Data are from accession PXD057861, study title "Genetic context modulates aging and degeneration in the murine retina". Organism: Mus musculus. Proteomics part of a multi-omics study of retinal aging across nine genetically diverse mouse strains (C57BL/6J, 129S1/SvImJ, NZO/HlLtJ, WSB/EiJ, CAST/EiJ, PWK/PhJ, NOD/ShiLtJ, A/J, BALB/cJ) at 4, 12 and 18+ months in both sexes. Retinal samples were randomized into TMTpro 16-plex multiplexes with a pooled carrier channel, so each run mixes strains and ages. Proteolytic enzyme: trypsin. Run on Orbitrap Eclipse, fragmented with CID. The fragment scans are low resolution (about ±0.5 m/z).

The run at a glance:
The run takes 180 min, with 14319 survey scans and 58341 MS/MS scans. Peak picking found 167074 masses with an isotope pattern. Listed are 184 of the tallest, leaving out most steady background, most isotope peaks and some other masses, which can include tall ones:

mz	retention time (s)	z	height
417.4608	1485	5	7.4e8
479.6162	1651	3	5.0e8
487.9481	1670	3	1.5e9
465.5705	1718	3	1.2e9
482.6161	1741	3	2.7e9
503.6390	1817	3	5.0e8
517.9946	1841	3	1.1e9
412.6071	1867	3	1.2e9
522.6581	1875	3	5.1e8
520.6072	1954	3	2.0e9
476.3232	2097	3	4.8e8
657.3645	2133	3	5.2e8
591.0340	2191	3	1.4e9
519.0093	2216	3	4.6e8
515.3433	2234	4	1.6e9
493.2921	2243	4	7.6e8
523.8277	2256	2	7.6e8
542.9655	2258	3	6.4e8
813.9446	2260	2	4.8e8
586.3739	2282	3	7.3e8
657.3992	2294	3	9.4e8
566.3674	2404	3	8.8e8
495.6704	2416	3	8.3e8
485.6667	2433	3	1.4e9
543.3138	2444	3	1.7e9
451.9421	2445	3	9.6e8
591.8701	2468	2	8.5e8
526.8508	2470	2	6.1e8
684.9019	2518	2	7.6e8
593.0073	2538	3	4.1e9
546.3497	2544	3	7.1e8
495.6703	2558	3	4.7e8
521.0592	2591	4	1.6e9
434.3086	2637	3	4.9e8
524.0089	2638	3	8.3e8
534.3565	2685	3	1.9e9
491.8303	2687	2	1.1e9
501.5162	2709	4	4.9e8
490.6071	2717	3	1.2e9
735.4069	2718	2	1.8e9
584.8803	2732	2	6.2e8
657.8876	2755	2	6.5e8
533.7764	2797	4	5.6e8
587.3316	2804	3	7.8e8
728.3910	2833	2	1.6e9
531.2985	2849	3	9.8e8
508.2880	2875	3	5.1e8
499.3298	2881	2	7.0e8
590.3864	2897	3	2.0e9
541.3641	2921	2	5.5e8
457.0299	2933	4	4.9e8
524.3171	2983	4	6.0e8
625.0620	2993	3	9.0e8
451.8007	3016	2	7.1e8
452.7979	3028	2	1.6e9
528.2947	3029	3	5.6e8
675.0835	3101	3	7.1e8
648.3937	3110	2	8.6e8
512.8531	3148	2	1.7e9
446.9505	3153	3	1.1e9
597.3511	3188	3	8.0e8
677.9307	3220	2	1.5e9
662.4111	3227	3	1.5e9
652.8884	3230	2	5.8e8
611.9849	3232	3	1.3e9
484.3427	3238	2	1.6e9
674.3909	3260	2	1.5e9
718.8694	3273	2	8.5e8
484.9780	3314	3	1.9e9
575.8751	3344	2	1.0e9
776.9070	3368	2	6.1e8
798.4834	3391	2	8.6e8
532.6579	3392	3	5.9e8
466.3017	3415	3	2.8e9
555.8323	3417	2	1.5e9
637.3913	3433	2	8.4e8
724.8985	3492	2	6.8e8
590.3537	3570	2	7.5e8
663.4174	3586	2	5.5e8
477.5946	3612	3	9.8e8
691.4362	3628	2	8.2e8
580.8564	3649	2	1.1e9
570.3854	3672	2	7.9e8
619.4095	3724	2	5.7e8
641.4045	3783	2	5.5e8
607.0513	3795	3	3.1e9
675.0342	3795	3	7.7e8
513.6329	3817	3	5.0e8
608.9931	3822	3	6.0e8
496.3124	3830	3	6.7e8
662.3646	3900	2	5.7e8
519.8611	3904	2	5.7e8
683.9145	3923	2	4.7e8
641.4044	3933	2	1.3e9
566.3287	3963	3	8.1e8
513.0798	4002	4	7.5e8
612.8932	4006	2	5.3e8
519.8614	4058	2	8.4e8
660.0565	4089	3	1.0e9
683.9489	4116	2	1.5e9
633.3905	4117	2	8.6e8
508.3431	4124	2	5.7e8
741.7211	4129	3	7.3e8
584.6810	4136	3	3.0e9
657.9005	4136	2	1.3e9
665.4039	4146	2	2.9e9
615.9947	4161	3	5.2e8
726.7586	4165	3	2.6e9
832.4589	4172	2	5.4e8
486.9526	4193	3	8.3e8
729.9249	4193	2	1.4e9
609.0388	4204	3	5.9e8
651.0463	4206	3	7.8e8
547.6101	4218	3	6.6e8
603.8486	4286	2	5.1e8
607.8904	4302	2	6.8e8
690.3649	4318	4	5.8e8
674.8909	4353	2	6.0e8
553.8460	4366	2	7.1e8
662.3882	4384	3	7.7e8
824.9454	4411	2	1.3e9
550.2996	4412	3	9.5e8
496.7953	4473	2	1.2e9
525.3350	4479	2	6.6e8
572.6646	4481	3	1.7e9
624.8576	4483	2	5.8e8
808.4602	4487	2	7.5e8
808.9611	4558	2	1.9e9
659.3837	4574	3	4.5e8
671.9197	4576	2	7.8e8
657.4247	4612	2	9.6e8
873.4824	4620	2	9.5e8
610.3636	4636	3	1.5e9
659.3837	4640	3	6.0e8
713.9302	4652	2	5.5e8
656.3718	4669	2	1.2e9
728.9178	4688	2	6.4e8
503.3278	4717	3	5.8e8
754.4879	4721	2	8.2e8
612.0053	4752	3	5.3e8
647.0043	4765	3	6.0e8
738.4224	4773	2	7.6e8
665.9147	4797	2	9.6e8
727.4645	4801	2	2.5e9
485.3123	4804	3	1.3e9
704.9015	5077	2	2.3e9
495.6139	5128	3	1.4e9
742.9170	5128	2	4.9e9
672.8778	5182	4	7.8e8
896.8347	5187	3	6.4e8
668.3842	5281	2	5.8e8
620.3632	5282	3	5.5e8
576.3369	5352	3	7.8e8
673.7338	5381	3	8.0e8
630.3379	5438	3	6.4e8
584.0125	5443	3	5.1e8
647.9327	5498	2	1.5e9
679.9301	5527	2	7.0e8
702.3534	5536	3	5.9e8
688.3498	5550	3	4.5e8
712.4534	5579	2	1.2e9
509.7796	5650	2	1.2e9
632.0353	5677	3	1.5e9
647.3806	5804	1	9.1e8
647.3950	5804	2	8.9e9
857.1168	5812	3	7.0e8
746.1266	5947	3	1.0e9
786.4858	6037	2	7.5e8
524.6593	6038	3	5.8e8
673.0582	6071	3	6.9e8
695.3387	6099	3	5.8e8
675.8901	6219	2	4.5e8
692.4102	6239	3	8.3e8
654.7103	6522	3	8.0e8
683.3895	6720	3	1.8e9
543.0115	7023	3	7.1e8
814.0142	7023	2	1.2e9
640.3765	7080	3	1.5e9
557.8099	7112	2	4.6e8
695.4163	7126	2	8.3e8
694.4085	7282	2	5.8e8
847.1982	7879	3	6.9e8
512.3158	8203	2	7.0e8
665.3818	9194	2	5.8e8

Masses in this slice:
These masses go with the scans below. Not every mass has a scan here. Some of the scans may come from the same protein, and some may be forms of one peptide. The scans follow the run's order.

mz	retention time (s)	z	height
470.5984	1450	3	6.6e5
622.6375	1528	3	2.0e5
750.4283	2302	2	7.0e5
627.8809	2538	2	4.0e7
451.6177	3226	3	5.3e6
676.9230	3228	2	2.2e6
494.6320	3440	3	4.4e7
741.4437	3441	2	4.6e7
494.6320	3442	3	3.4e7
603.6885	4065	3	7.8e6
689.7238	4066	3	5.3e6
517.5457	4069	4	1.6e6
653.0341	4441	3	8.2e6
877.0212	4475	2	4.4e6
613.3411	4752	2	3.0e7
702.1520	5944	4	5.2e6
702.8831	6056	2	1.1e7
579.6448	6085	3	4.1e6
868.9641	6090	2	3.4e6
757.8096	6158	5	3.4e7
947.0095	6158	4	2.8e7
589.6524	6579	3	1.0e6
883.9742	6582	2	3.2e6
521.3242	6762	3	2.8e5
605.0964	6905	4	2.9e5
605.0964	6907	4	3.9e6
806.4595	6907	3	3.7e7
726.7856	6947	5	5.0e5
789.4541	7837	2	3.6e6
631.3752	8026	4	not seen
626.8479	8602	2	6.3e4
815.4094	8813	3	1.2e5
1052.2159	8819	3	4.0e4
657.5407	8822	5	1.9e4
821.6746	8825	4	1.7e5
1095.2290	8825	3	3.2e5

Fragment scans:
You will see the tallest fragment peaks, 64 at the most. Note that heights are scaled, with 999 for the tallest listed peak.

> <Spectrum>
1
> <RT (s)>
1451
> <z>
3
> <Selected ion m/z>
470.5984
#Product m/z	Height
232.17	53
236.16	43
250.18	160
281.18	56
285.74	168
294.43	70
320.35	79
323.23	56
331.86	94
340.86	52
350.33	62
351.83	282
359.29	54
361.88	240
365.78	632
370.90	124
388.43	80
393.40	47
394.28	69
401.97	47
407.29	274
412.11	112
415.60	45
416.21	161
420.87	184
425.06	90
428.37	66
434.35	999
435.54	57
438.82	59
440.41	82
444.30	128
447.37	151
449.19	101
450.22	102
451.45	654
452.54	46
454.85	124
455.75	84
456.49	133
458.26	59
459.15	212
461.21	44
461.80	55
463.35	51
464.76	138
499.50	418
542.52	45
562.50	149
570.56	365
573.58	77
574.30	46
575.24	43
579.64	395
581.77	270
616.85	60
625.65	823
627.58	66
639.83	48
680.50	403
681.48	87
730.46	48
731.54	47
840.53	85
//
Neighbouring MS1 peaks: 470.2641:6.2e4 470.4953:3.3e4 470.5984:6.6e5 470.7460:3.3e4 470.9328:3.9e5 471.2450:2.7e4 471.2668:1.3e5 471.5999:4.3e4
Peak assignments:
451.45 → y1 +K[+304.2071]
579.64 → y2 +Q
680.50 → y3 +T
840.53 → y4 +C[+57.0215]
420.87 → y4 2+
456.49 → y5 2+ +A
499.50 → b2 +[+304.2071]-GH
570.56 → b3 +A
285.74 → b3 2+
730.46 → b4 +C[+57.0215]
365.78 → b4 2+
416.21 → b5 2+ +T
562.50 → y2-NH3
542.52 → a3
464.76 → parent-H2O 3+
452.54 → y1 M+1
681.48 → y3 M+1
Proposed peptide: [+304.2071]-GHAC[+57.0215]TQK[+304.2071] (high, 98%)
From: Fructose-bisphosphate aldolase A (Aldoa, P05064)

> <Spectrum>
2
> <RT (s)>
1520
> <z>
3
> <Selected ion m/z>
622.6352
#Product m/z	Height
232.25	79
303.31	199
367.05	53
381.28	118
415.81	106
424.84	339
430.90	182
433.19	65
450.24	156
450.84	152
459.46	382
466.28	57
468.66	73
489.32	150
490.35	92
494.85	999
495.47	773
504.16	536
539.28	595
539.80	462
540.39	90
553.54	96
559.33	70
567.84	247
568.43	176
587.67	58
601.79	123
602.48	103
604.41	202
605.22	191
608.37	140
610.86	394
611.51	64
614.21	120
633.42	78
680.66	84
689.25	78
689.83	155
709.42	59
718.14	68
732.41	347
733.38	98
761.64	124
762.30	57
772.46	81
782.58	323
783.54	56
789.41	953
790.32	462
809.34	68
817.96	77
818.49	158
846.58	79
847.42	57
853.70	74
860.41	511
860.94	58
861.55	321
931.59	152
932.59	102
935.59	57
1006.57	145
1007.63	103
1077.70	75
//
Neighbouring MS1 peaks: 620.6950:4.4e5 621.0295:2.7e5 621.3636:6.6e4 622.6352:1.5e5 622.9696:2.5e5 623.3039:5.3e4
Peak assignments:
232.25 → y2 +GR
303.31 → y3 +A
489.32 → y5 +GE
604.41 → y6 +D
732.41 → y7 +Q
789.41 → y8 +G
860.41 → y9 +A
430.90 → y9 2+
931.59 → y10 +A
466.28 → y10 2+
553.54 → y12 2+ +SS
433.19 → b1 +[+304.2071]-Q
633.42 → b3 +AE
761.64 → b4 +Q
935.59 → b6 +SS
1006.57 → b7 +A
1077.70 → b8 +A
539.28 → b8 2+
567.84 → b9 2+ +G
689.83 → b11 2+ +QD
718.14 → b12 2+ +G
782.58 → b13 2+ +E
817.96 → b14 2+ +A
846.58 → b15 2+ +G
608.37 → y13-H2O 2+
680.66 → b11-H2O 2+
504.16 → b2 or b7 2+
733.38 → y7 M+1
790.32 → y8 M+1
932.59 → y10 M+1
1007.63 → b7 M+1
Proposed peptide: [+304.2071]-QAEQSSAAGQDGEAGR (high, 99%)
From: RNA-binding protein PNO1 (Pno1, Q9CPS7)

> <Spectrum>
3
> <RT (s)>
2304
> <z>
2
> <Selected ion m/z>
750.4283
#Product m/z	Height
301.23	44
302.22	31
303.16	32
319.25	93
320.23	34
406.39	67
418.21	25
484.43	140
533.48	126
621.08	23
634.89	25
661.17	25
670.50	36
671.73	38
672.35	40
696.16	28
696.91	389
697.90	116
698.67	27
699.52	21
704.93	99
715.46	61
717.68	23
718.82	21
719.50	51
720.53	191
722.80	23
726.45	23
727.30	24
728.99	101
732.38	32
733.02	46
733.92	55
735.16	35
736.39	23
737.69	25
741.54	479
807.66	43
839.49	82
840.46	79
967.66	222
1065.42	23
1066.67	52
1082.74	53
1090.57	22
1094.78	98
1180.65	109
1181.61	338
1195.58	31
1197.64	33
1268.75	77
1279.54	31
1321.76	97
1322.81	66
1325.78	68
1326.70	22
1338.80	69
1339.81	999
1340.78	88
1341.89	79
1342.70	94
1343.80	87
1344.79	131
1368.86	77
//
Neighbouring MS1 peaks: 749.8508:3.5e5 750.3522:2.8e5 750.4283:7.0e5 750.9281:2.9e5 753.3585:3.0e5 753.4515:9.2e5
Peak assignments:
406.39 → y3 +AC[+57.0215]R
967.66 → y5 +K[+304.2071]E
484.43 → y5 2+
1082.74 → y6 +D
418.21 → b1 +[+304.2071]-I
533.48 → b2 +D
1094.78 → b4 +K[+304.2071]E
1325.78 → b6 +AC[+57.0215]
741.54 → parent-H2O 2+
1326.70 → b6 M+1
Proposed peptide: [+304.2071]-IDK[+304.2071]EAC[+57.0215]R (fairly high, 85%); or anything else (very low, 15%)
From: Coactosin-like protein (Cotl1, Q9CQI6)

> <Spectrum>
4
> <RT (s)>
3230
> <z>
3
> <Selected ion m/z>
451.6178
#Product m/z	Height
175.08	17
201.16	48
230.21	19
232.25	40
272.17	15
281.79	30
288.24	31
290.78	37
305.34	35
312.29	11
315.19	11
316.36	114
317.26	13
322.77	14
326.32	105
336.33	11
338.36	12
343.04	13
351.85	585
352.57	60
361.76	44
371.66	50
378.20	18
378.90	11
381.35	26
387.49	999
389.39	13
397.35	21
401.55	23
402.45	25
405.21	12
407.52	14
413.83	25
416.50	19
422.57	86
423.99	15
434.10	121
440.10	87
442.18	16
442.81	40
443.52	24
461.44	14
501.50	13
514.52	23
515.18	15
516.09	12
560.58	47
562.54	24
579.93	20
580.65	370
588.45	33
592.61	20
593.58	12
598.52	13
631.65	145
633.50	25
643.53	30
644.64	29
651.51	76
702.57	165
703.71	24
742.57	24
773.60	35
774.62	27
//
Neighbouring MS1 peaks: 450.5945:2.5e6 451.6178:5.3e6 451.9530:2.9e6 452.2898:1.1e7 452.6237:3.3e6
Peak assignments:
580.65 → y2 +EK[+304.2071]
651.51 → y3 +A
326.32 → y3 2+
397.35 → y5 2+ +AA
560.58 → b3 +[+304.2071]-GVV
631.65 → b4 +A
316.36 → b4 2+
702.57 → b5 +A
351.85 → b5 2+
773.60 → b6 +A
387.49 → b6 2+
562.54 → y2-H2O
633.50 → y3-H2O
703.71 → b5 M+1
Proposed peptide: [+304.2071]-GVVAAAEK[+304.2071] (high, 98%)
From: Beta-synuclein (Sncb, Q91ZZ3) (or a close relative)

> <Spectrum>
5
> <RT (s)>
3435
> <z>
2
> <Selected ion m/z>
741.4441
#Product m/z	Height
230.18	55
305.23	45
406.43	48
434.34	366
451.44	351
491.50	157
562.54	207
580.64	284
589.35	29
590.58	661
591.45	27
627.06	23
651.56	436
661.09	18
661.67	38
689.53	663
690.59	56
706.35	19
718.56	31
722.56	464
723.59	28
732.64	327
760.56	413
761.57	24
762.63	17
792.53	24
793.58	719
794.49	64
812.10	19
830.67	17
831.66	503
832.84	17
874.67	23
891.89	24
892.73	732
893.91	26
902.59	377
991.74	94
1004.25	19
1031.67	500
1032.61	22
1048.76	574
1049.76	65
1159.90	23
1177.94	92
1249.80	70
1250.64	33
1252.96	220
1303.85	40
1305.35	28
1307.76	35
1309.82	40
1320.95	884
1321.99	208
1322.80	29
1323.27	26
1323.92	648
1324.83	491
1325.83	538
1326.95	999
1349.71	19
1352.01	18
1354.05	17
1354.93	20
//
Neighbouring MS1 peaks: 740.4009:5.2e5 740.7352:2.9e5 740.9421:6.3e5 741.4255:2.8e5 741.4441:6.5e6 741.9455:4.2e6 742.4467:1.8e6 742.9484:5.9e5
Relative to scan 4, this peptide measures about 129.04 Da heavier. Recurring here: scan 4's y2 and y3. Shifted by that mass: scan 4's b3 to 689.53 (b4 here), b4 to 760.56 (b5 here), b5 to 831.66 (b6 here), b6 to 902.59 (b7 here).
Peak assignments:
451.44 → y1 +K[+304.2071]
580.64 → y2 +E
651.56 → y3 +A
722.56 → y4 +A
793.58 → y5 +A
892.73 → y6 +V
991.74 → y7 +V
1048.76 → y8 +G
434.34 → b1 +[+304.2071]-E
491.50 → b2 +G
590.58 → b3 +V
689.53 → b4 +V
760.56 → b5 +A
831.66 → b6 +A
902.59 → b7 +A
1031.67 → b8 +E
406.43 → a1
562.54 → a3 or y2-H2O
732.64 → parent-H2O 2+
591.45 → b3 M+1
690.59 → b4 M+1
723.59 → y4 M+1
761.57 → b5 M+1
794.49 → y5 M+1
832.84 → b6 M+1
893.91 → y6 M+1
1032.61 → b8 M+1
1049.76 → y8 M+1
Proposed peptide: [+304.2071]-EGVVAAAEK[+304.2071] (high, 99%)
From: Beta-synuclein (Sncb, Q91ZZ3) (or a close relative)

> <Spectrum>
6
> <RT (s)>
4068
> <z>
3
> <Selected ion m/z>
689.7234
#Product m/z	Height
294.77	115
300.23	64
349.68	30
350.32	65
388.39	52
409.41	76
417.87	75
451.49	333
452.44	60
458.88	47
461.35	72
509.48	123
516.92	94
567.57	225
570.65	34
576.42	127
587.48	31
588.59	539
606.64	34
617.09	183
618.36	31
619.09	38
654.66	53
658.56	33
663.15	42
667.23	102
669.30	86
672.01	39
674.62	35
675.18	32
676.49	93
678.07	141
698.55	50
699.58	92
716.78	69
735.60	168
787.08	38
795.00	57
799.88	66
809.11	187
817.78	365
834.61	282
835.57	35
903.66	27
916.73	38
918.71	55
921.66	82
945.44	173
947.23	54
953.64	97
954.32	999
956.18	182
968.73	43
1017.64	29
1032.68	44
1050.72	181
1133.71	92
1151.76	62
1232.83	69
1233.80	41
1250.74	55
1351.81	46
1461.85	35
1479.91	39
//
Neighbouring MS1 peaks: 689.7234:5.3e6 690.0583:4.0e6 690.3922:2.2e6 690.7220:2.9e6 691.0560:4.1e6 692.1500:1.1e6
Peak assignments:
451.49 → y1 +K[+304.2071]
588.59 → y2 +H
294.77 → y2 2+
817.78 → y4 +TQ
409.41 → y4 2+
916.73 → y5 +V
1017.64 → y6 +T
509.48 → y6 2+
667.23 → y9 2+ +VSE
606.64 → b3 +[+304.2071]-SLT
735.60 → b4 +E
834.61 → b5 +V
921.66 → b6 +S
461.35 → b6 2+
1050.72 → b7 +E
1151.76 → b8 +T
576.42 → b8 2+
1250.74 → b9 +V
1351.81 → b10 +T
676.49 → b10 2+
1479.91 → b11 +Q
809.11 → b12 2+ +H
698.55 → y3-H2O
699.58 → y3-NH3
903.66 → b6-H2O
1032.68 → b7-H2O
516.92 → b7-H2O 2+
1133.71 → b8-H2O
567.57 → b8-H2O 2+
1232.83 → b9-H2O
617.09 → b9-H2O 2+
835.57 → b5 M+1
Proposed peptide: [+304.2071]-SLTEVSETVTQHK[+304.2071] (high, 99%)
From: Reticulon-4 (Rtn4, Q99P72)

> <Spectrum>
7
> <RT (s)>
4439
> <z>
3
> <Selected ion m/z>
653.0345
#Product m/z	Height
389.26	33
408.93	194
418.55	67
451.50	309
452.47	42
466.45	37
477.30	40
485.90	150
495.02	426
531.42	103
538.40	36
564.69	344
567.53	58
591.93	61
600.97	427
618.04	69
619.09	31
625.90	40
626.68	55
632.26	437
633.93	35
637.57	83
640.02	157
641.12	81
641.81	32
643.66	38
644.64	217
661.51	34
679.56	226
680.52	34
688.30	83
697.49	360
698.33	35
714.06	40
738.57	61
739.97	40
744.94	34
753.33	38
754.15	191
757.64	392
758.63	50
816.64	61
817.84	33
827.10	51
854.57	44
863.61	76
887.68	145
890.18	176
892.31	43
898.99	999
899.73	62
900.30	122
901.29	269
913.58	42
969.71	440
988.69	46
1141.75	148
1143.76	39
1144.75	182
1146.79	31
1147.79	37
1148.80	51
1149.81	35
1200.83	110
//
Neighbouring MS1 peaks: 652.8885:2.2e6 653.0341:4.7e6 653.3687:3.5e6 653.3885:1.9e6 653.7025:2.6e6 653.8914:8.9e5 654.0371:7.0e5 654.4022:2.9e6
Peak assignments:
451.50 → y1 +K[+304.2071]
564.69 → y2 +L
679.56 → y3 +D
816.64 → y4 +H
408.93 → y4 2+
466.45 → y5 2+ +D
988.69 → y6 +G
495.02 → y6 2+
1200.83 → y8 +PD
600.97 → y8 2+
714.06 → y10 2+ +IL
531.42 → b2 +[+304.2071]-PE
644.64 → b3 +I
757.64 → b4 +L
969.71 → b6 +PD
1141.75 → b8 +GD
640.02 → b9 2+ +H
697.49 → b10 2+ +D
754.15 → b11 2+ +L
452.47 → y1 M+1
680.52 → y3 M+1
758.63 → b4 M+1
817.84 → y4 M+1
Proposed peptide: [+304.2071]-PEILPDGDHDLK[+304.2071] (high, 99%)
From: Fructose-bisphosphate aldolase A (Aldoa, P05064) (or a close relative)

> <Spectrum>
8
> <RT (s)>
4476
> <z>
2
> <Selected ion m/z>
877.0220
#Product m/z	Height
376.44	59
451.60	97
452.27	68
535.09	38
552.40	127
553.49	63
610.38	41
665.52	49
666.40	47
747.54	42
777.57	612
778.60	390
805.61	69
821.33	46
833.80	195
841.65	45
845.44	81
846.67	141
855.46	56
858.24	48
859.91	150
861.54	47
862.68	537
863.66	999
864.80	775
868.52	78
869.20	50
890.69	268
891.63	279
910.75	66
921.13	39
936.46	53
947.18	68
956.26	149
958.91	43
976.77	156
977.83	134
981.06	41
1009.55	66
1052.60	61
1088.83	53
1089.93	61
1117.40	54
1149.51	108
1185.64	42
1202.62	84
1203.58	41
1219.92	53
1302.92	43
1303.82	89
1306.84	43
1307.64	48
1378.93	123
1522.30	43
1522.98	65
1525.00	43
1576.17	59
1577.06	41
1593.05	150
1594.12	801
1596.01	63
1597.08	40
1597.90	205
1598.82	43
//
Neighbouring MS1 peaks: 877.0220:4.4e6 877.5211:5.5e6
Peak assignments:
451.60 → y1 +K[+304.2071]
552.40 → y2 +T
665.52 → y3 +L
863.66 → y5 +PT
976.77 → y6 +I
1219.92 → y8 +NE
1306.84 → y9 +S
376.44 → b1 +[+304.2071]-A
777.57 → b5
890.69 → b6 +I
1302.92 → b10
846.67 → y5-NH3
778.60 → b5 M+1
Proposed peptide: [+304.2071]-AASNEIPTLTK[+304.2071] (high, 99%)
From: Reticulon-4 (Rtn4, Q99P72)

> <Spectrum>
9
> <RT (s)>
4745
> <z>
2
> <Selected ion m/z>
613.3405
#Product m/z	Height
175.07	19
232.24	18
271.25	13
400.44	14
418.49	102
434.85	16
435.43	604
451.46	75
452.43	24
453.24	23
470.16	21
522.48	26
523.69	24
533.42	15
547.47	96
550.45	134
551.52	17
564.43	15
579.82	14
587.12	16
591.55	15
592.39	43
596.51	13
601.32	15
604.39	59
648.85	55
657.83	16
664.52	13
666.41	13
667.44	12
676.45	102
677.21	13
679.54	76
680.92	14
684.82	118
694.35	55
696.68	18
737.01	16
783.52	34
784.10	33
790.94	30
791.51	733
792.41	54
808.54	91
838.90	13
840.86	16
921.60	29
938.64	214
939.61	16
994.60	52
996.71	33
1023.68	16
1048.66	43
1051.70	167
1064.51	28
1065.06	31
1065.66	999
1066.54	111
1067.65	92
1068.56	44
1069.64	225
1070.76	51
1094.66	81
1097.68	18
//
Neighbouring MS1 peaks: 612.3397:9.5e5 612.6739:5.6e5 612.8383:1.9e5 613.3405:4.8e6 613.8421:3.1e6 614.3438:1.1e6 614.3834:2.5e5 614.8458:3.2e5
Peak assignments:
435.43 → y3 +FIR
550.45 → y4 +D
679.54 → y5 +E
808.54 → y6 +E
418.49 → b1 +[+304.2071]-L
547.47 → b2 +E
676.45 → b3 +E
791.51 → b4 +D
938.64 → b5 +F
1051.70 → b6 +I
921.60 → b5-NH3
604.39 → parent-H2O 2+
551.52 → y4 M+1
792.41 → b4 M+1
939.61 → b5 M+1
Proposed peptide: [+304.2071]-LEEDFIR (high, 99%)
From: Coactosin-like protein (Cotl1, Q9CQI6)

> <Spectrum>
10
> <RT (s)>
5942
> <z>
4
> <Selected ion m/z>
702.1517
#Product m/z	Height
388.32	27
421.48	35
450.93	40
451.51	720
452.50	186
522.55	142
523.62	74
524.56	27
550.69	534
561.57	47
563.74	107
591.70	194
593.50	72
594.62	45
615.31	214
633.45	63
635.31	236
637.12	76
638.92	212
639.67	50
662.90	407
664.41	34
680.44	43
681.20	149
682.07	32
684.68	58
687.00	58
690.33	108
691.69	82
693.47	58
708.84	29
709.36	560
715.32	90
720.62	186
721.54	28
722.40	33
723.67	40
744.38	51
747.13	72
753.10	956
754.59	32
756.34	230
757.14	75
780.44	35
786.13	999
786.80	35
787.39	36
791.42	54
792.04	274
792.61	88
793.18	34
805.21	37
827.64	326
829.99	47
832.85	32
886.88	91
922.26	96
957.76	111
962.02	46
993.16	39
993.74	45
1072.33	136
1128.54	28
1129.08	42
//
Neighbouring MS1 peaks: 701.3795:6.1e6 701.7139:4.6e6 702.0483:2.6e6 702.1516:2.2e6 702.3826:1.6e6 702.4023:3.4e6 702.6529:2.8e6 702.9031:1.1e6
Peak assignments:
451.51 → y1 +K[+304.2071]
550.69 → y2 +V
720.62 → y4 +GL
792.04 → y23 3+
591.70 → b3 +[+304.2071]-QAS
563.74 → b9 2+
709.36 → b12 2+ +FSG
886.88 → b16 2+
922.26 → b17 2+ +A
957.76 → b18 2+ +A
1072.33 → b21 2+ +ATG
715.32 → y13-H2O 2+
452.50 → y1 M+1
721.54 → y4 M+1
Proposed peptide: [+304.2071]-QASHLGGAVFSGAGNIAAATGLVK[+304.2071] (high, 99%)
From: Beta-synuclein (Sncb, Q91ZZ3)

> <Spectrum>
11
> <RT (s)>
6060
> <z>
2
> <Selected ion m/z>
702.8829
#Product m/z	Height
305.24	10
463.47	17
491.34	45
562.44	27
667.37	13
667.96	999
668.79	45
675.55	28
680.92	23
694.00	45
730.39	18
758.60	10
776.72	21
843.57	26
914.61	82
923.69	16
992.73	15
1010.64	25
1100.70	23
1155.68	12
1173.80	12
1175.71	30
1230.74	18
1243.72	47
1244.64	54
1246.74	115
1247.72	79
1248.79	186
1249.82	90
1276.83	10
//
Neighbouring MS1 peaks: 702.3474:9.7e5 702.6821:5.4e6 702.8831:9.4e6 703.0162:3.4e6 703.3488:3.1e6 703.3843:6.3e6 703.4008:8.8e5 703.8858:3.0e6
Peak assignments:
843.57 → y7
914.61 → y8 +A
491.34 → b1 +[+304.2071]-W
562.44 → b2 +A
675.55 → b3 +L
776.72 → b4 +T
923.69 → b5 +F
1010.64 → b6 +S
1173.80 → b7 +Y
1230.74 → b8 +G
758.60 → b4-H2O
992.73 → b6-H2O
1155.68 → b7-H2O
463.47 → a1
694.00 → parent-H2O 2+
Proposed peptide: [+304.2071]-WALTFSYGR (fairly high, 90%)
From: Fructose-bisphosphate aldolase A (Aldoa, P05064) (or a close relative)

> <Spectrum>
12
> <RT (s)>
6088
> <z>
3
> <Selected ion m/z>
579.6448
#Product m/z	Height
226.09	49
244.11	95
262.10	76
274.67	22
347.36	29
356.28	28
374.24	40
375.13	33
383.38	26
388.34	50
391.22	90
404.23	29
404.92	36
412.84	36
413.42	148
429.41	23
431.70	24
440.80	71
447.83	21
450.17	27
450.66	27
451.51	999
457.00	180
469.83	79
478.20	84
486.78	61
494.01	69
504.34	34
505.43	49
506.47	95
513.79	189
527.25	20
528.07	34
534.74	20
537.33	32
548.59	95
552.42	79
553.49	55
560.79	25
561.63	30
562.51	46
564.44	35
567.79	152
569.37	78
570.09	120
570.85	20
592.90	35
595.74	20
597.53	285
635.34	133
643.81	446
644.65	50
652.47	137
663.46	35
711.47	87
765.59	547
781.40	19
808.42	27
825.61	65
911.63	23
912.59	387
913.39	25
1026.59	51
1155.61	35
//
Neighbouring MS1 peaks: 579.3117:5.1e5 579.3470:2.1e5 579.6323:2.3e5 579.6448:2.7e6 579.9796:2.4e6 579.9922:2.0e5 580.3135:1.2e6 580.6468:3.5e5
Peak assignments:
451.51 → y1 +K[+304.2071]
711.47 → y3 +EM
825.61 → y4 +N
413.42 → y4 2+
652.47 → b3 +[+304.2071]-TMD
765.59 → b4 +I
383.38 → b4 2+
912.59 → b5 +F
457.00 → b5 2+
1026.59 → b6 +N
513.79 → b6 2+
1155.61 → b7 +E
643.81 → b8 2+ +M
564.44 → y2-H2O
478.20 → y5-H2O 2+ or y5-NH3 2+
913.39 → b5 M+1
Proposed peptide: [+304.2071]-TMDIFNEMK[+304.2071] (high, 99%)
From: Reticulon-4 (Rtn4, Q99P72)

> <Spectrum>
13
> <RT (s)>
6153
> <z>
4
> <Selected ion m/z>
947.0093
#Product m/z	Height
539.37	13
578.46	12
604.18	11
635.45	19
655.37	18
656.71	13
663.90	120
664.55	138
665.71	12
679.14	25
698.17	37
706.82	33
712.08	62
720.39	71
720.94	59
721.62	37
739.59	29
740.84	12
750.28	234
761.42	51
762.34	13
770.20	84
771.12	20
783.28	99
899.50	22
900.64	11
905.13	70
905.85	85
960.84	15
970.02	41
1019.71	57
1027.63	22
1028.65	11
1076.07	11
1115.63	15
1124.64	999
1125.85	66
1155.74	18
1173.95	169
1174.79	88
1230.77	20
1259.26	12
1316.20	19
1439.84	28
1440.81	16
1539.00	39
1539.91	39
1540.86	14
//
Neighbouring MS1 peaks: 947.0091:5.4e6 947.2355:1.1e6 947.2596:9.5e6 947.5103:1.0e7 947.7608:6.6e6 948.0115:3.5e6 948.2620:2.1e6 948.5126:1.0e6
Peak assignments:
679.14 → y9 2+
905.13 → y13 2+
1173.95 → y18 2+
739.59 → b4
899.50 → b5 +C[+57.0215]
1027.63 → b6 +Q
663.90 → b9 2+ +QNG
1439.84 → b10 +I
1539.00 → b11 +V
770.20 → b11 2+
900.64 → b5 M+1
1028.65 → b6 M+1
1440.81 → b10 M+1
1539.91 → b11 M+1
Proposed peptide: [+304.2071]-YASIC[+57.0215]QQNGIVPIVEPEILPDGDHDLK[+304.2071]R (fairly high, 90%)
From: Fructose-bisphosphate aldolase A (Aldoa, P05064) (or a close relative)

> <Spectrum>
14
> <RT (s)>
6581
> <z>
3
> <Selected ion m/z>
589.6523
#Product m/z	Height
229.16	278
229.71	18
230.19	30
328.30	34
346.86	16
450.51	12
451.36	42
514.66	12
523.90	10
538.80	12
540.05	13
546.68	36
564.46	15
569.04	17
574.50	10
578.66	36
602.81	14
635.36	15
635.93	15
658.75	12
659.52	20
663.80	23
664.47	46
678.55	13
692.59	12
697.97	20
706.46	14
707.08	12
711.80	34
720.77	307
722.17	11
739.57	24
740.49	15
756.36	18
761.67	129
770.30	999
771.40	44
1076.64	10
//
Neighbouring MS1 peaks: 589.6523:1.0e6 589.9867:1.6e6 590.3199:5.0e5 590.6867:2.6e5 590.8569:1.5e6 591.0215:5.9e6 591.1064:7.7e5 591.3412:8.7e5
Compared with scan 13, the neutral mass is about 2018.07 Da lighter. The peaks in common include scan 13's b4, b9 2+ and b11 2+.
Peak assignments:
229.16 → y2 +PI
328.30 → y3 +V
739.57 → b4
578.66 → b7 2+ +C[+57.0215]QQ
663.80 → b9 2+ +NG
720.77 → b10 2+ +I
770.30 → b11 2+ +V
Proposed peptide: [+304.2071]-YASIC[+57.0215]QQNGIVPI (fairly high, 85%); or anything else (very low, 15%)
From: Fructose-bisphosphate aldolase A (Aldoa, P05064) (or a close relative)

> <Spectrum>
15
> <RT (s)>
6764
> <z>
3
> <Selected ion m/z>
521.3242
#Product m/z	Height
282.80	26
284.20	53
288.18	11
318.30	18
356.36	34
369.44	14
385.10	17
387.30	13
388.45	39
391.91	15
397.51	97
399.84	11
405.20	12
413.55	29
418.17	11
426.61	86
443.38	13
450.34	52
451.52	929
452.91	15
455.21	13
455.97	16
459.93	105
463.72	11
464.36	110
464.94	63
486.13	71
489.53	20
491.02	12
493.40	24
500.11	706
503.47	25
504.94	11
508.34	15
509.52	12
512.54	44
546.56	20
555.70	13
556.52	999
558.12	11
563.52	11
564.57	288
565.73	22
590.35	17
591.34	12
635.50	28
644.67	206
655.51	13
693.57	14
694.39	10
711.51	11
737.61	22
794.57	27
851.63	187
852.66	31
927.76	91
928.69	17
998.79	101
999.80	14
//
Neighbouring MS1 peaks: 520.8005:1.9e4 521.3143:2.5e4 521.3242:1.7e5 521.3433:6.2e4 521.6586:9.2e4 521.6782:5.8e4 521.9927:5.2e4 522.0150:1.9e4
Peak assignments:
451.52 → y1 +K[+304.2071]
564.57 → y2 +L
282.80 → y2 2+
356.36 → y3 2+ +F
413.55 → y5 2+ +GG
737.61 → b4
794.57 → b5 +G
851.63 → b6 +G
426.61 → b6 2+
998.79 → b7 +F
500.11 → b7 2+
556.52 → b8 2+ +L
565.73 → y2 M+1
852.66 → b6 M+1
999.80 → b7 M+1
Proposed peptide: [+304.2071]-LTAFGGFLK[+304.2071] (high, 99%)
From: Laminin subunit alpha-1 (Lama1, P19137)

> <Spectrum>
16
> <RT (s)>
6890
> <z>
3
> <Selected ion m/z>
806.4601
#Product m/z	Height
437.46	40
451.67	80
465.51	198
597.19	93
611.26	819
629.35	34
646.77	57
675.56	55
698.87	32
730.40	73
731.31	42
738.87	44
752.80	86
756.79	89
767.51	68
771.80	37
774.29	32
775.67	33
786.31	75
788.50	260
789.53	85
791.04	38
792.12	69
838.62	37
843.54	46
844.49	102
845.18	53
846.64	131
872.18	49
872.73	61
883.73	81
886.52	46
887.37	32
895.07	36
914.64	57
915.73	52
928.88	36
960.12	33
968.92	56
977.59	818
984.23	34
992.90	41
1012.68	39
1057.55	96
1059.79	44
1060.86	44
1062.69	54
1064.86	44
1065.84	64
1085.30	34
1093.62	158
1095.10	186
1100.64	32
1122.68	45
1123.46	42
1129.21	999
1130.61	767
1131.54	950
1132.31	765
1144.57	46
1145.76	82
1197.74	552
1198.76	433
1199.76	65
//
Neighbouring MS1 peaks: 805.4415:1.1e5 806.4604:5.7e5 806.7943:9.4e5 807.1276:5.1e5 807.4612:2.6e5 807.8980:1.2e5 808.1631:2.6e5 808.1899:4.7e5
Peak assignments:
629.35 → y5
730.40 → y6 +T
843.54 → y7 +L
914.64 → y8 +A
1100.64 → y9 +W
1197.74 → y10 +P
872.18 → y12 2+ +LK[+304.2071]
465.51 → b1 +[+304.2071]-C[+57.0215]
675.56 → b3 +PL
788.50 → b4 +L
611.26 → b5 2+ +K[+304.2071]
752.80 → b7 2+ +PW
844.49 → b9 2+ +AL
895.07 → b10 2+ +T
1093.62 → b13 2+ +FSY
731.31 → y6 M+1
789.53 → b4 M+1
1198.76 → y10 M+1
Proposed peptide: [+304.2071]-C[+57.0215]PLLK[+304.2071]PWALTFSYGR (high, 99%)
From: Fructose-bisphosphate aldolase A (Aldoa, P05064)

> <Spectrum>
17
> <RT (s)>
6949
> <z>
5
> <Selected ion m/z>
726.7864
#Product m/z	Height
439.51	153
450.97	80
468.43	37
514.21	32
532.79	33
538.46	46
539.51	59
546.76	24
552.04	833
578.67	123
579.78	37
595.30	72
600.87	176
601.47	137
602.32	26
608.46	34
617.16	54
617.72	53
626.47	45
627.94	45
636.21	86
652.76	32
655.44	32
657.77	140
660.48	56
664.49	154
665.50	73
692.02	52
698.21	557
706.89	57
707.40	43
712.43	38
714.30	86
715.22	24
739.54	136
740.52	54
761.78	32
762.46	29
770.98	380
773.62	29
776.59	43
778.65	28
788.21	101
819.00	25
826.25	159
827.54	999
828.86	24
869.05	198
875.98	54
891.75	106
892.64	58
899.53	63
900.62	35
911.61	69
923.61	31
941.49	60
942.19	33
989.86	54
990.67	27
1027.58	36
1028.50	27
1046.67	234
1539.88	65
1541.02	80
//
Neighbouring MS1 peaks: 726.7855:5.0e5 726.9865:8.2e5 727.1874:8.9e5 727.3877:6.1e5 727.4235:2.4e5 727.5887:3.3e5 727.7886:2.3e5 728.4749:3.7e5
Against scan 13, this peptide measures about 155.11 Da lighter. Shared peaks include scan 13's b4, b5 and b6.
Peak assignments:
600.87 → y8 2+
657.77 → y9 2+ +L
714.30 → y10 2+ +I
778.65 → y11 2+ +E
891.75 → y13 2+ +EP
698.21 → y16 3+ +PIV
826.25 → y20 3+
468.43 → b1 +[+304.2071]-Y
539.51 → b2 +A
626.47 → b3 +S
739.54 → b4 +I
899.53 → b5 +C[+57.0215]
1027.58 → b6 +Q
578.67 → b7 2+ +Q
636.21 → b8 2+ +N[+0.9840]
664.49 → b9 2+ +G
1539.88 → b11 +IV
608.46 → b3-H2O
740.52 → b4 M+1
900.62 → b5 M+1
1028.50 → b6 M+1
Proposed peptide: [+304.2071]-YASIC[+57.0215]QQN[+0.9840]GIVPIVEPEILPDGDHDLK[+304.2071] (medium, 65%); or anything else (very low, 35%)
From: Fructose-bisphosphate aldolase A (Aldoa, P05064) (or a close relative), if the peptide is right

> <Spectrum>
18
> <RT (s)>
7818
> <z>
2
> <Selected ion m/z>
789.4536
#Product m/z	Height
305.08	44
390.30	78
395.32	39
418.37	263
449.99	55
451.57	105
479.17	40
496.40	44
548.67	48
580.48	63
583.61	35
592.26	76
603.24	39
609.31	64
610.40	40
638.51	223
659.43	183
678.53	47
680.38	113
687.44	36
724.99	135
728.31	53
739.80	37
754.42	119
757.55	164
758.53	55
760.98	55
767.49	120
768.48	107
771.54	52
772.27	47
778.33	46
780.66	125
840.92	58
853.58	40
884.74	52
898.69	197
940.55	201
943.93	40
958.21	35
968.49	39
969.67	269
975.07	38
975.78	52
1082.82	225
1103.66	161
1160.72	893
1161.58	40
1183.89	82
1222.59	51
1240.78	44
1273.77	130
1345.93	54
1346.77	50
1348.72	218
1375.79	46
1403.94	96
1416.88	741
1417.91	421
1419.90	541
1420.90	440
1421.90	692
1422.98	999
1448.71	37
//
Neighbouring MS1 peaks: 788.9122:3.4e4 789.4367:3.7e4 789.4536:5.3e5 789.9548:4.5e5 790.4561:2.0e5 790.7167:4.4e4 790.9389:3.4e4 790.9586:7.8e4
Peak assignments:
395.32 → y3 +GYR
496.40 → y4 +T
609.31 → y5 +L
680.38 → y6 +A
940.55 → y8 +FL
1103.66 → y9 +Y
1160.72 → y10 +G
418.37 → b1 +[+304.2071]-L
638.51 → b3 +GY
898.69 → b5 +FL
969.67 → b6 +A
1082.82 → b7 +L
1183.89 → b8 +T
1240.78 → b9 +G
1403.94 → b10 +Y
767.49 → b4-H2O
390.30 → a1
757.55 → a4
780.66 → parent-H2O 2+
1161.58 → y10 M+1
Proposed peptide: [+304.2071]-LGYFLALTGYR (high, 99%)
From: 3-hydroxyisobutyryl-CoA hydrolase, mitochondrial (Hibch, Q8QZS1)

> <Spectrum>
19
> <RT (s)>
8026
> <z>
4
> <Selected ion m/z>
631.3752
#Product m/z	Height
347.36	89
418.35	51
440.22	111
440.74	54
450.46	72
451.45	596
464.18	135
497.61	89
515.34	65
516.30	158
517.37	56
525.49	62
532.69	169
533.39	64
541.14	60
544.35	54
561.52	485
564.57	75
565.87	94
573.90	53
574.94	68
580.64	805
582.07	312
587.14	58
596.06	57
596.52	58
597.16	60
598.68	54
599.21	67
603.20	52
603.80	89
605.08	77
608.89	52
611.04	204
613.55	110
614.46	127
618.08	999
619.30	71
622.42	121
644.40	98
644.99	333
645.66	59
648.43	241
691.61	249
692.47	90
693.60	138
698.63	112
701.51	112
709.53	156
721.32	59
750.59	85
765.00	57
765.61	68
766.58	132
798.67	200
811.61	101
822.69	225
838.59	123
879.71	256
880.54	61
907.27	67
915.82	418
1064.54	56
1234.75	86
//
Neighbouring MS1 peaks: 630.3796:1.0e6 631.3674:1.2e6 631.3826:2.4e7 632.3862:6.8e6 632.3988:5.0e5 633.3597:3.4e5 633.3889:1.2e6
Peak assignments:
451.45 → y1 +K[+304.2071]
580.64 → y2 +E
693.60 → y3 +L
347.36 → y3 2+
596.52 → y8 2+
644.99 → y9 2+ +P
765.61 → y11 2+ +QL
822.69 → y12 2+ +N
418.35 → b1 +[+304.2071]-L
709.53 → b3 +YQ
766.58 → b4 +G
497.61 → b6 2+ +IN
561.52 → b7 2+ +Q
1234.75 → b8 +L
618.08 → b8 2+
915.82 → b14 2+
691.61 → b3-H2O
750.59 → b11-H2O 2+
692.47 → b3-H2O M+1
Proposed peptide: [+304.2071]-LYQGINQLPSVIQALEK[+304.2071] (high, 99%)
From: DNA mismatch repair protein Msh2 (Msh2, P43247)

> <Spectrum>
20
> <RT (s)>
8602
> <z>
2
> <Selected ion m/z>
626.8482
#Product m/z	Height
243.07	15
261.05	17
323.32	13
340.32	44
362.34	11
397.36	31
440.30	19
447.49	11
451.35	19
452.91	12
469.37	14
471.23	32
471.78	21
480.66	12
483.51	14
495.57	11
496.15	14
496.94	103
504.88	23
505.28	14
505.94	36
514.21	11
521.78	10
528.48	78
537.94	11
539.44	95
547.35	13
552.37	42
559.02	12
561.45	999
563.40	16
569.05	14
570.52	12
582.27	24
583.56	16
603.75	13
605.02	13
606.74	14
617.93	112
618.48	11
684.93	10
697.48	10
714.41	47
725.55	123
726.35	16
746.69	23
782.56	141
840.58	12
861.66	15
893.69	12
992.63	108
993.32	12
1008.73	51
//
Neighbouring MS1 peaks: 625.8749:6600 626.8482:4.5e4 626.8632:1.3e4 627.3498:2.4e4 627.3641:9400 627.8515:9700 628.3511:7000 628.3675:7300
Peak assignments:
471.23 → y4
528.48 → y5 +G
714.41 → y6 +W
539.44 → b2 +[+304.2071]-SF
725.55 → b3 +W
782.56 → b4 +G
992.63 → b6 +PL
617.93 → parent-H2O 2+
726.35 → b3 M+1
Proposed peptide: [+304.2071]-SFWGPLEL (high, 99%)
From: Protein RUFY3 (Rufy3, Q9D394)

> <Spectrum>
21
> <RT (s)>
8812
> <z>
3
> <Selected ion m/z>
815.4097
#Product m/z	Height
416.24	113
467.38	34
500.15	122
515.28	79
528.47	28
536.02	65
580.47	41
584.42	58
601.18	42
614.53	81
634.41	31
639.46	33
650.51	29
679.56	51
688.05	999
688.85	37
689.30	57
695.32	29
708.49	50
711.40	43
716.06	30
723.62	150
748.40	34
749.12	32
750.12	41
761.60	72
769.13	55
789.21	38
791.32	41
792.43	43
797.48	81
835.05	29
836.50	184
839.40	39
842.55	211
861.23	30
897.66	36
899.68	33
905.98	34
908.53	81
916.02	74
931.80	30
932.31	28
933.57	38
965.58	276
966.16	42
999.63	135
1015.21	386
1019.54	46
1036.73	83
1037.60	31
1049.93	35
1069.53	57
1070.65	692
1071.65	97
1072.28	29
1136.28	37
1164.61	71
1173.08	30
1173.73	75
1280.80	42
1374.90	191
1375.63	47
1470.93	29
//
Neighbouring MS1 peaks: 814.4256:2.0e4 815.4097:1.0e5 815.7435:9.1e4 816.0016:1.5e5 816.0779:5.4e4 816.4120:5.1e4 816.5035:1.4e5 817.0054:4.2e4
Peak assignments:
416.24 → y3 +MEH
515.28 → y4 +V
614.53 → y5 +V
761.60 → y6 +F
908.53 → y7 +F
1036.73 → y8 +Q
1164.61 → y9 +Q
639.46 → y10 2+ +L
1374.90 → y11 +P
688.05 → y11 2+
723.62 → y12 2+ +A
905.98 → y15 2+ +SDY
634.41 → b3 +[+304.2071]-TLD
836.50 → b5 +SD
999.63 → b6 +Y
1070.65 → b7 +A
1280.80 → b9 +PL
769.13 → b11 2+ +QQ
842.55 → b12 2+ +F
965.58 → b14 2+ +FV
1015.21 → b15 2+ +V
1019.54 → y8-NH3
1037.60 → y8 M+1
1071.65 → b7 M+1
Proposed peptide: [+304.2071]-TLDSDYAPLQQFFVVMEH (high, 99%)
From: Protein RUFY3 (Rufy3, Q9D394)

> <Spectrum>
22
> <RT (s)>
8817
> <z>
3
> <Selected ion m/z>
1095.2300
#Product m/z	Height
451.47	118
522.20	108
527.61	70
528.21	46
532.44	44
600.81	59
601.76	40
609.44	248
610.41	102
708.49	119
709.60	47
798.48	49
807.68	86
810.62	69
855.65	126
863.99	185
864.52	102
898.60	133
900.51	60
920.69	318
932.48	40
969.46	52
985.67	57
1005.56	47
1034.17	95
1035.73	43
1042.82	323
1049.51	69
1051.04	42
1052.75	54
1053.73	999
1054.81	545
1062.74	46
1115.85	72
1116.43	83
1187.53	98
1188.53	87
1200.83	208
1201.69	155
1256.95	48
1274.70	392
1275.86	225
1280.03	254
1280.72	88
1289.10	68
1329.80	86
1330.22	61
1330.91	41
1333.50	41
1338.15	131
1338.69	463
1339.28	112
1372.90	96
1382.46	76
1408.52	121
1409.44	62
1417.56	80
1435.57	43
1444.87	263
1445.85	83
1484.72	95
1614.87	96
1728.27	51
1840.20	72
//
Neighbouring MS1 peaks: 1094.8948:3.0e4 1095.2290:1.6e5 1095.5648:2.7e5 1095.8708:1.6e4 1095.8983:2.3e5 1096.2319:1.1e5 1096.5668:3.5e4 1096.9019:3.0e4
Peak assignments:
451.47 → y1 +K[+304.2071]
609.44 → y3 +SA
708.49 → y4 +V
855.65 → y5 +F
1053.73 → y7 +PT
527.61 → y7 2+
1200.83 → y8 +F
1329.80 → y9 +E
1444.87 → y10 +D
900.51 → y13 2+ +EII
1005.56 → y15 2+ +PI
1049.51 → y16 2+ +S
1382.46 → y22 2+
898.60 → b5
985.67 → b6 +S
1187.53 → b8 +DS
1274.70 → b9 +S
1484.72 → b11 +PI
807.68 → b12 2+ +E
863.99 → b13 2+ +I
1840.20 → b14 +I
920.69 → b14 2+
1042.82 → b16 2+ +DE
1116.43 → b17 2+ +F
1338.15 → b21 2+
1417.56 → b23 2+ +SA
1035.73 → y7-H2O
798.48 → b12-H2O 2+
1372.90 → b22-H2O 2+
1408.52 → b23-H2O 2+
610.41 → y3 M+1
709.60 → y4 M+1
1054.81 → y7 M+1
1188.53 → b8 M+1
1201.69 → y8 M+1
1275.86 → b9 M+1
1445.85 → y10 M+1
Proposed peptide: [+304.2071]-ESETFSDSSPIEIIDEFPTFVSAK[+304.2071] (high, 99%)
From: Reticulon-4 (Rtn4, Q99P72)

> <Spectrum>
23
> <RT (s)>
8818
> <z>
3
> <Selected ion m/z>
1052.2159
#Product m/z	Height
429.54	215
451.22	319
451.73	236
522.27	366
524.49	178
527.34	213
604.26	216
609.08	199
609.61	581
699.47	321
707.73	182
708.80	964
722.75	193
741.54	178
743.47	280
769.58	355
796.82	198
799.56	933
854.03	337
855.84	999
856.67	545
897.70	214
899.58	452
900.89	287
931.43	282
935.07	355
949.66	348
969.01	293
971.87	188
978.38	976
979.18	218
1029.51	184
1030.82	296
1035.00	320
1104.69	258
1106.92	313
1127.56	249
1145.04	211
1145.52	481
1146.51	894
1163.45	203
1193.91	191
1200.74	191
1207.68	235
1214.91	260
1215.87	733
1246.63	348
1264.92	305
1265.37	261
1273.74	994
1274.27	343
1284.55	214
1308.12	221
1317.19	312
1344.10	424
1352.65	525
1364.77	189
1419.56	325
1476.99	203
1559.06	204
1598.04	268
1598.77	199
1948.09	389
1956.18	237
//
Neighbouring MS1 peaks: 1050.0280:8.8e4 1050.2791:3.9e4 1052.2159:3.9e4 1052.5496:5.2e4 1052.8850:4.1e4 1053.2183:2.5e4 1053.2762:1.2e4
Relative to scan 22, the neutral mass is about 129.04 Da lighter. Recurring here: scan 22's y1, y3, y4, y5, y8 and y13 2+. Shifted by that mass, divided by the ion's charge: that scan's b5 to 769.58 (b4 here), b9 to 1145.52 (b8 here), b13 2+ to 799.56 (b12 2+ here), b16 2+ to 978.38 (b15 2+ here), b21 2+ to 1273.74 (b20 2+ here).
Peak assignments:
451.22 → y1 +K[+304.2071]
522.27 → y2 +A
609.61 → y3 +S
708.80 → y4 +V
855.84 → y5 +F
1200.74 → y8 +FPT
900.89 → y13 2+
1193.91 → y19 2+
769.58 → b4
971.87 → b6 +SD
1145.52 → b8 +SS
1598.04 → b12
799.56 → b12 2+
978.38 → b15 2+ +IDE
1273.74 → b20 2+
1317.19 → b21 2+ +S
1352.65 → b22 2+ +A
1127.56 → b8-H2O
1264.92 → b20-H2O 2+
1344.10 → b22-H2O 2+
741.54 → a4
Proposed peptide: [+304.2071]-SETFSDSSPIEIIDEFPTFVSAK[+304.2071] (high, 99%)
From: Reticulon-4 (Rtn4, Q99P72)

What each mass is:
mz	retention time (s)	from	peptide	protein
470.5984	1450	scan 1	[+304.2071]-GHAC[+57.0215]TQK[+304.2071]	Aldoa
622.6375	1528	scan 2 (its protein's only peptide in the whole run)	[+304.2071]-QAEQSSAAGQDGEAGR	Pno1 (rests on one peptide)
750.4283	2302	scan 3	[+304.2071]-IDK[+304.2071]EAC[+57.0215]R	Cotl1
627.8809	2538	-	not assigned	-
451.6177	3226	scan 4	[+304.2071]-GVVAAAEK[+304.2071]	Sncb (or a close relative)
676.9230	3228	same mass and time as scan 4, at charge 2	[+304.2071]-GVVAAAEK[+304.2071]	Sncb (or a close relative)
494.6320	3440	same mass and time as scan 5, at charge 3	[+304.2071]-EGVVAAAEK[+304.2071]	Sncb (or a close relative)
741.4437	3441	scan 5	[+304.2071]-EGVVAAAEK[+304.2071]	Sncb (or a close relative)
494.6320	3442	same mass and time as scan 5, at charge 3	[+304.2071]-EGVVAAAEK[+304.2071]	Sncb (or a close relative)
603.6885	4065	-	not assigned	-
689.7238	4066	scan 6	[+304.2071]-SLTEVSETVTQHK[+304.2071]	Rtn4
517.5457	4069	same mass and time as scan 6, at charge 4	[+304.2071]-SLTEVSETVTQHK[+304.2071]	Rtn4
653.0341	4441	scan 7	[+304.2071]-PEILPDGDHDLK[+304.2071]	Aldoa (or a close relative)
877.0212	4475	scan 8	[+304.2071]-AASNEIPTLTK[+304.2071]	Rtn4
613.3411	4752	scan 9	[+304.2071]-LEEDFIR	Cotl1
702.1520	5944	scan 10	[+304.2071]-QASHLGGAVFSGAGNIAAATGLVK[+304.2071]	Sncb
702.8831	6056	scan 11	[+304.2071]-WALTFSYGR	Aldoa (or a close relative)
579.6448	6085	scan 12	[+304.2071]-TMDIFNEMK[+304.2071]	Rtn4
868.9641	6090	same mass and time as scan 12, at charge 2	[+304.2071]-TMDIFNEMK[+304.2071]	Rtn4
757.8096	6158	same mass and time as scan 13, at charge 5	[+304.2071]-YASIC[+57.0215]QQNGIVPIVEPEILPDGDHDLK[+304.2071]R	Aldoa (or a close relative)
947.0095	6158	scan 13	[+304.2071]-YASIC[+57.0215]QQNGIVPIVEPEILPDGDHDLK[+304.2071]R	Aldoa (or a close relative)
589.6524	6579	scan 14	[+304.2071]-YASIC[+57.0215]QQNGIVPI	Aldoa (or a close relative)
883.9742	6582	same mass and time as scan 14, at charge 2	[+304.2071]-YASIC[+57.0215]QQNGIVPI	Aldoa (or a close relative)
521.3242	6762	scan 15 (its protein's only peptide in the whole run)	[+304.2071]-LTAFGGFLK[+304.2071]	Lama1 (rests on one peptide)
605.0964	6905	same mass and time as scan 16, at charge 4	[+304.2071]-C[+57.0215]PLLK[+304.2071]PWALTFSYGR	Aldoa
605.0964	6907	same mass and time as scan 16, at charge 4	[+304.2071]-C[+57.0215]PLLK[+304.2071]PWALTFSYGR	Aldoa
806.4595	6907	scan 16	[+304.2071]-C[+57.0215]PLLK[+304.2071]PWALTFSYGR	Aldoa
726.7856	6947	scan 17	[+304.2071]-YASIC[+57.0215]QQN[+0.9840]GIVPIVEPEILPDGDHDLK[+304.2071] (uncertain)	Aldoa (or a close relative), if the peptide is right
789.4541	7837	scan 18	[+304.2071]-LGYFLALTGYR	Hibch
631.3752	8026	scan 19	[+304.2071]-LYQGINQLPSVIQALEK[+304.2071]	Msh2
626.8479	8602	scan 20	[+304.2071]-SFWGPLEL	Rufy3
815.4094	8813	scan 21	[+304.2071]-TLDSDYAPLQQFFVVMEH	Rufy3
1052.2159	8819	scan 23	[+304.2071]-SETFSDSSPIEIIDEFPTFVSAK[+304.2071]	Rtn4
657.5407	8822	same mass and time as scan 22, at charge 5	[+304.2071]-ESETFSDSSPIEIIDEFPTFVSAK[+304.2071]	Rtn4
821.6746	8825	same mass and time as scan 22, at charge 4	[+304.2071]-ESETFSDSSPIEIIDEFPTFVSAK[+304.2071]	Rtn4
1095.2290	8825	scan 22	[+304.2071]-ESETFSDSSPIEIIDEFPTFVSAK[+304.2071]	Rtn4

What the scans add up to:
- Scans 1, 7, 11, 13, 14 and 16: 6 peptides of Fructose-bisphosphate aldolase A (Aldoa, P05064). These scans cover residues 174-201, 237-243 and 290-304 of its 364 residues. 4 of the peptides could also come from a close relative. Scan 17 may belong here too.
- Scans 3 and 9: 2 peptides of Coactosin-like protein (Cotl1, Q9CQI6). These scans cover residues 5-11 and 120-126 of its 142 residues.
- Scans 4, 5 and 10: 3 peptides of Beta-synuclein (Sncb, Q91ZZ3). These scans cover residues 13-21 and 61-84 of its 133 residues. 2 of the peptides could also come from a close relative.
- Scans 6, 8, 12, 22 and 23: 5 peptides of Reticulon-4 (Rtn4, Q99P72). These scans cover residues 348-356, 748-760, 790-800 and 831-854 of its 1162 residues.
- Scans 20 and 21: 2 peptides of Protein RUFY3 (Rufy3, Q9D394). These scans cover residues 93-110 and 128-135 of its 469 residues.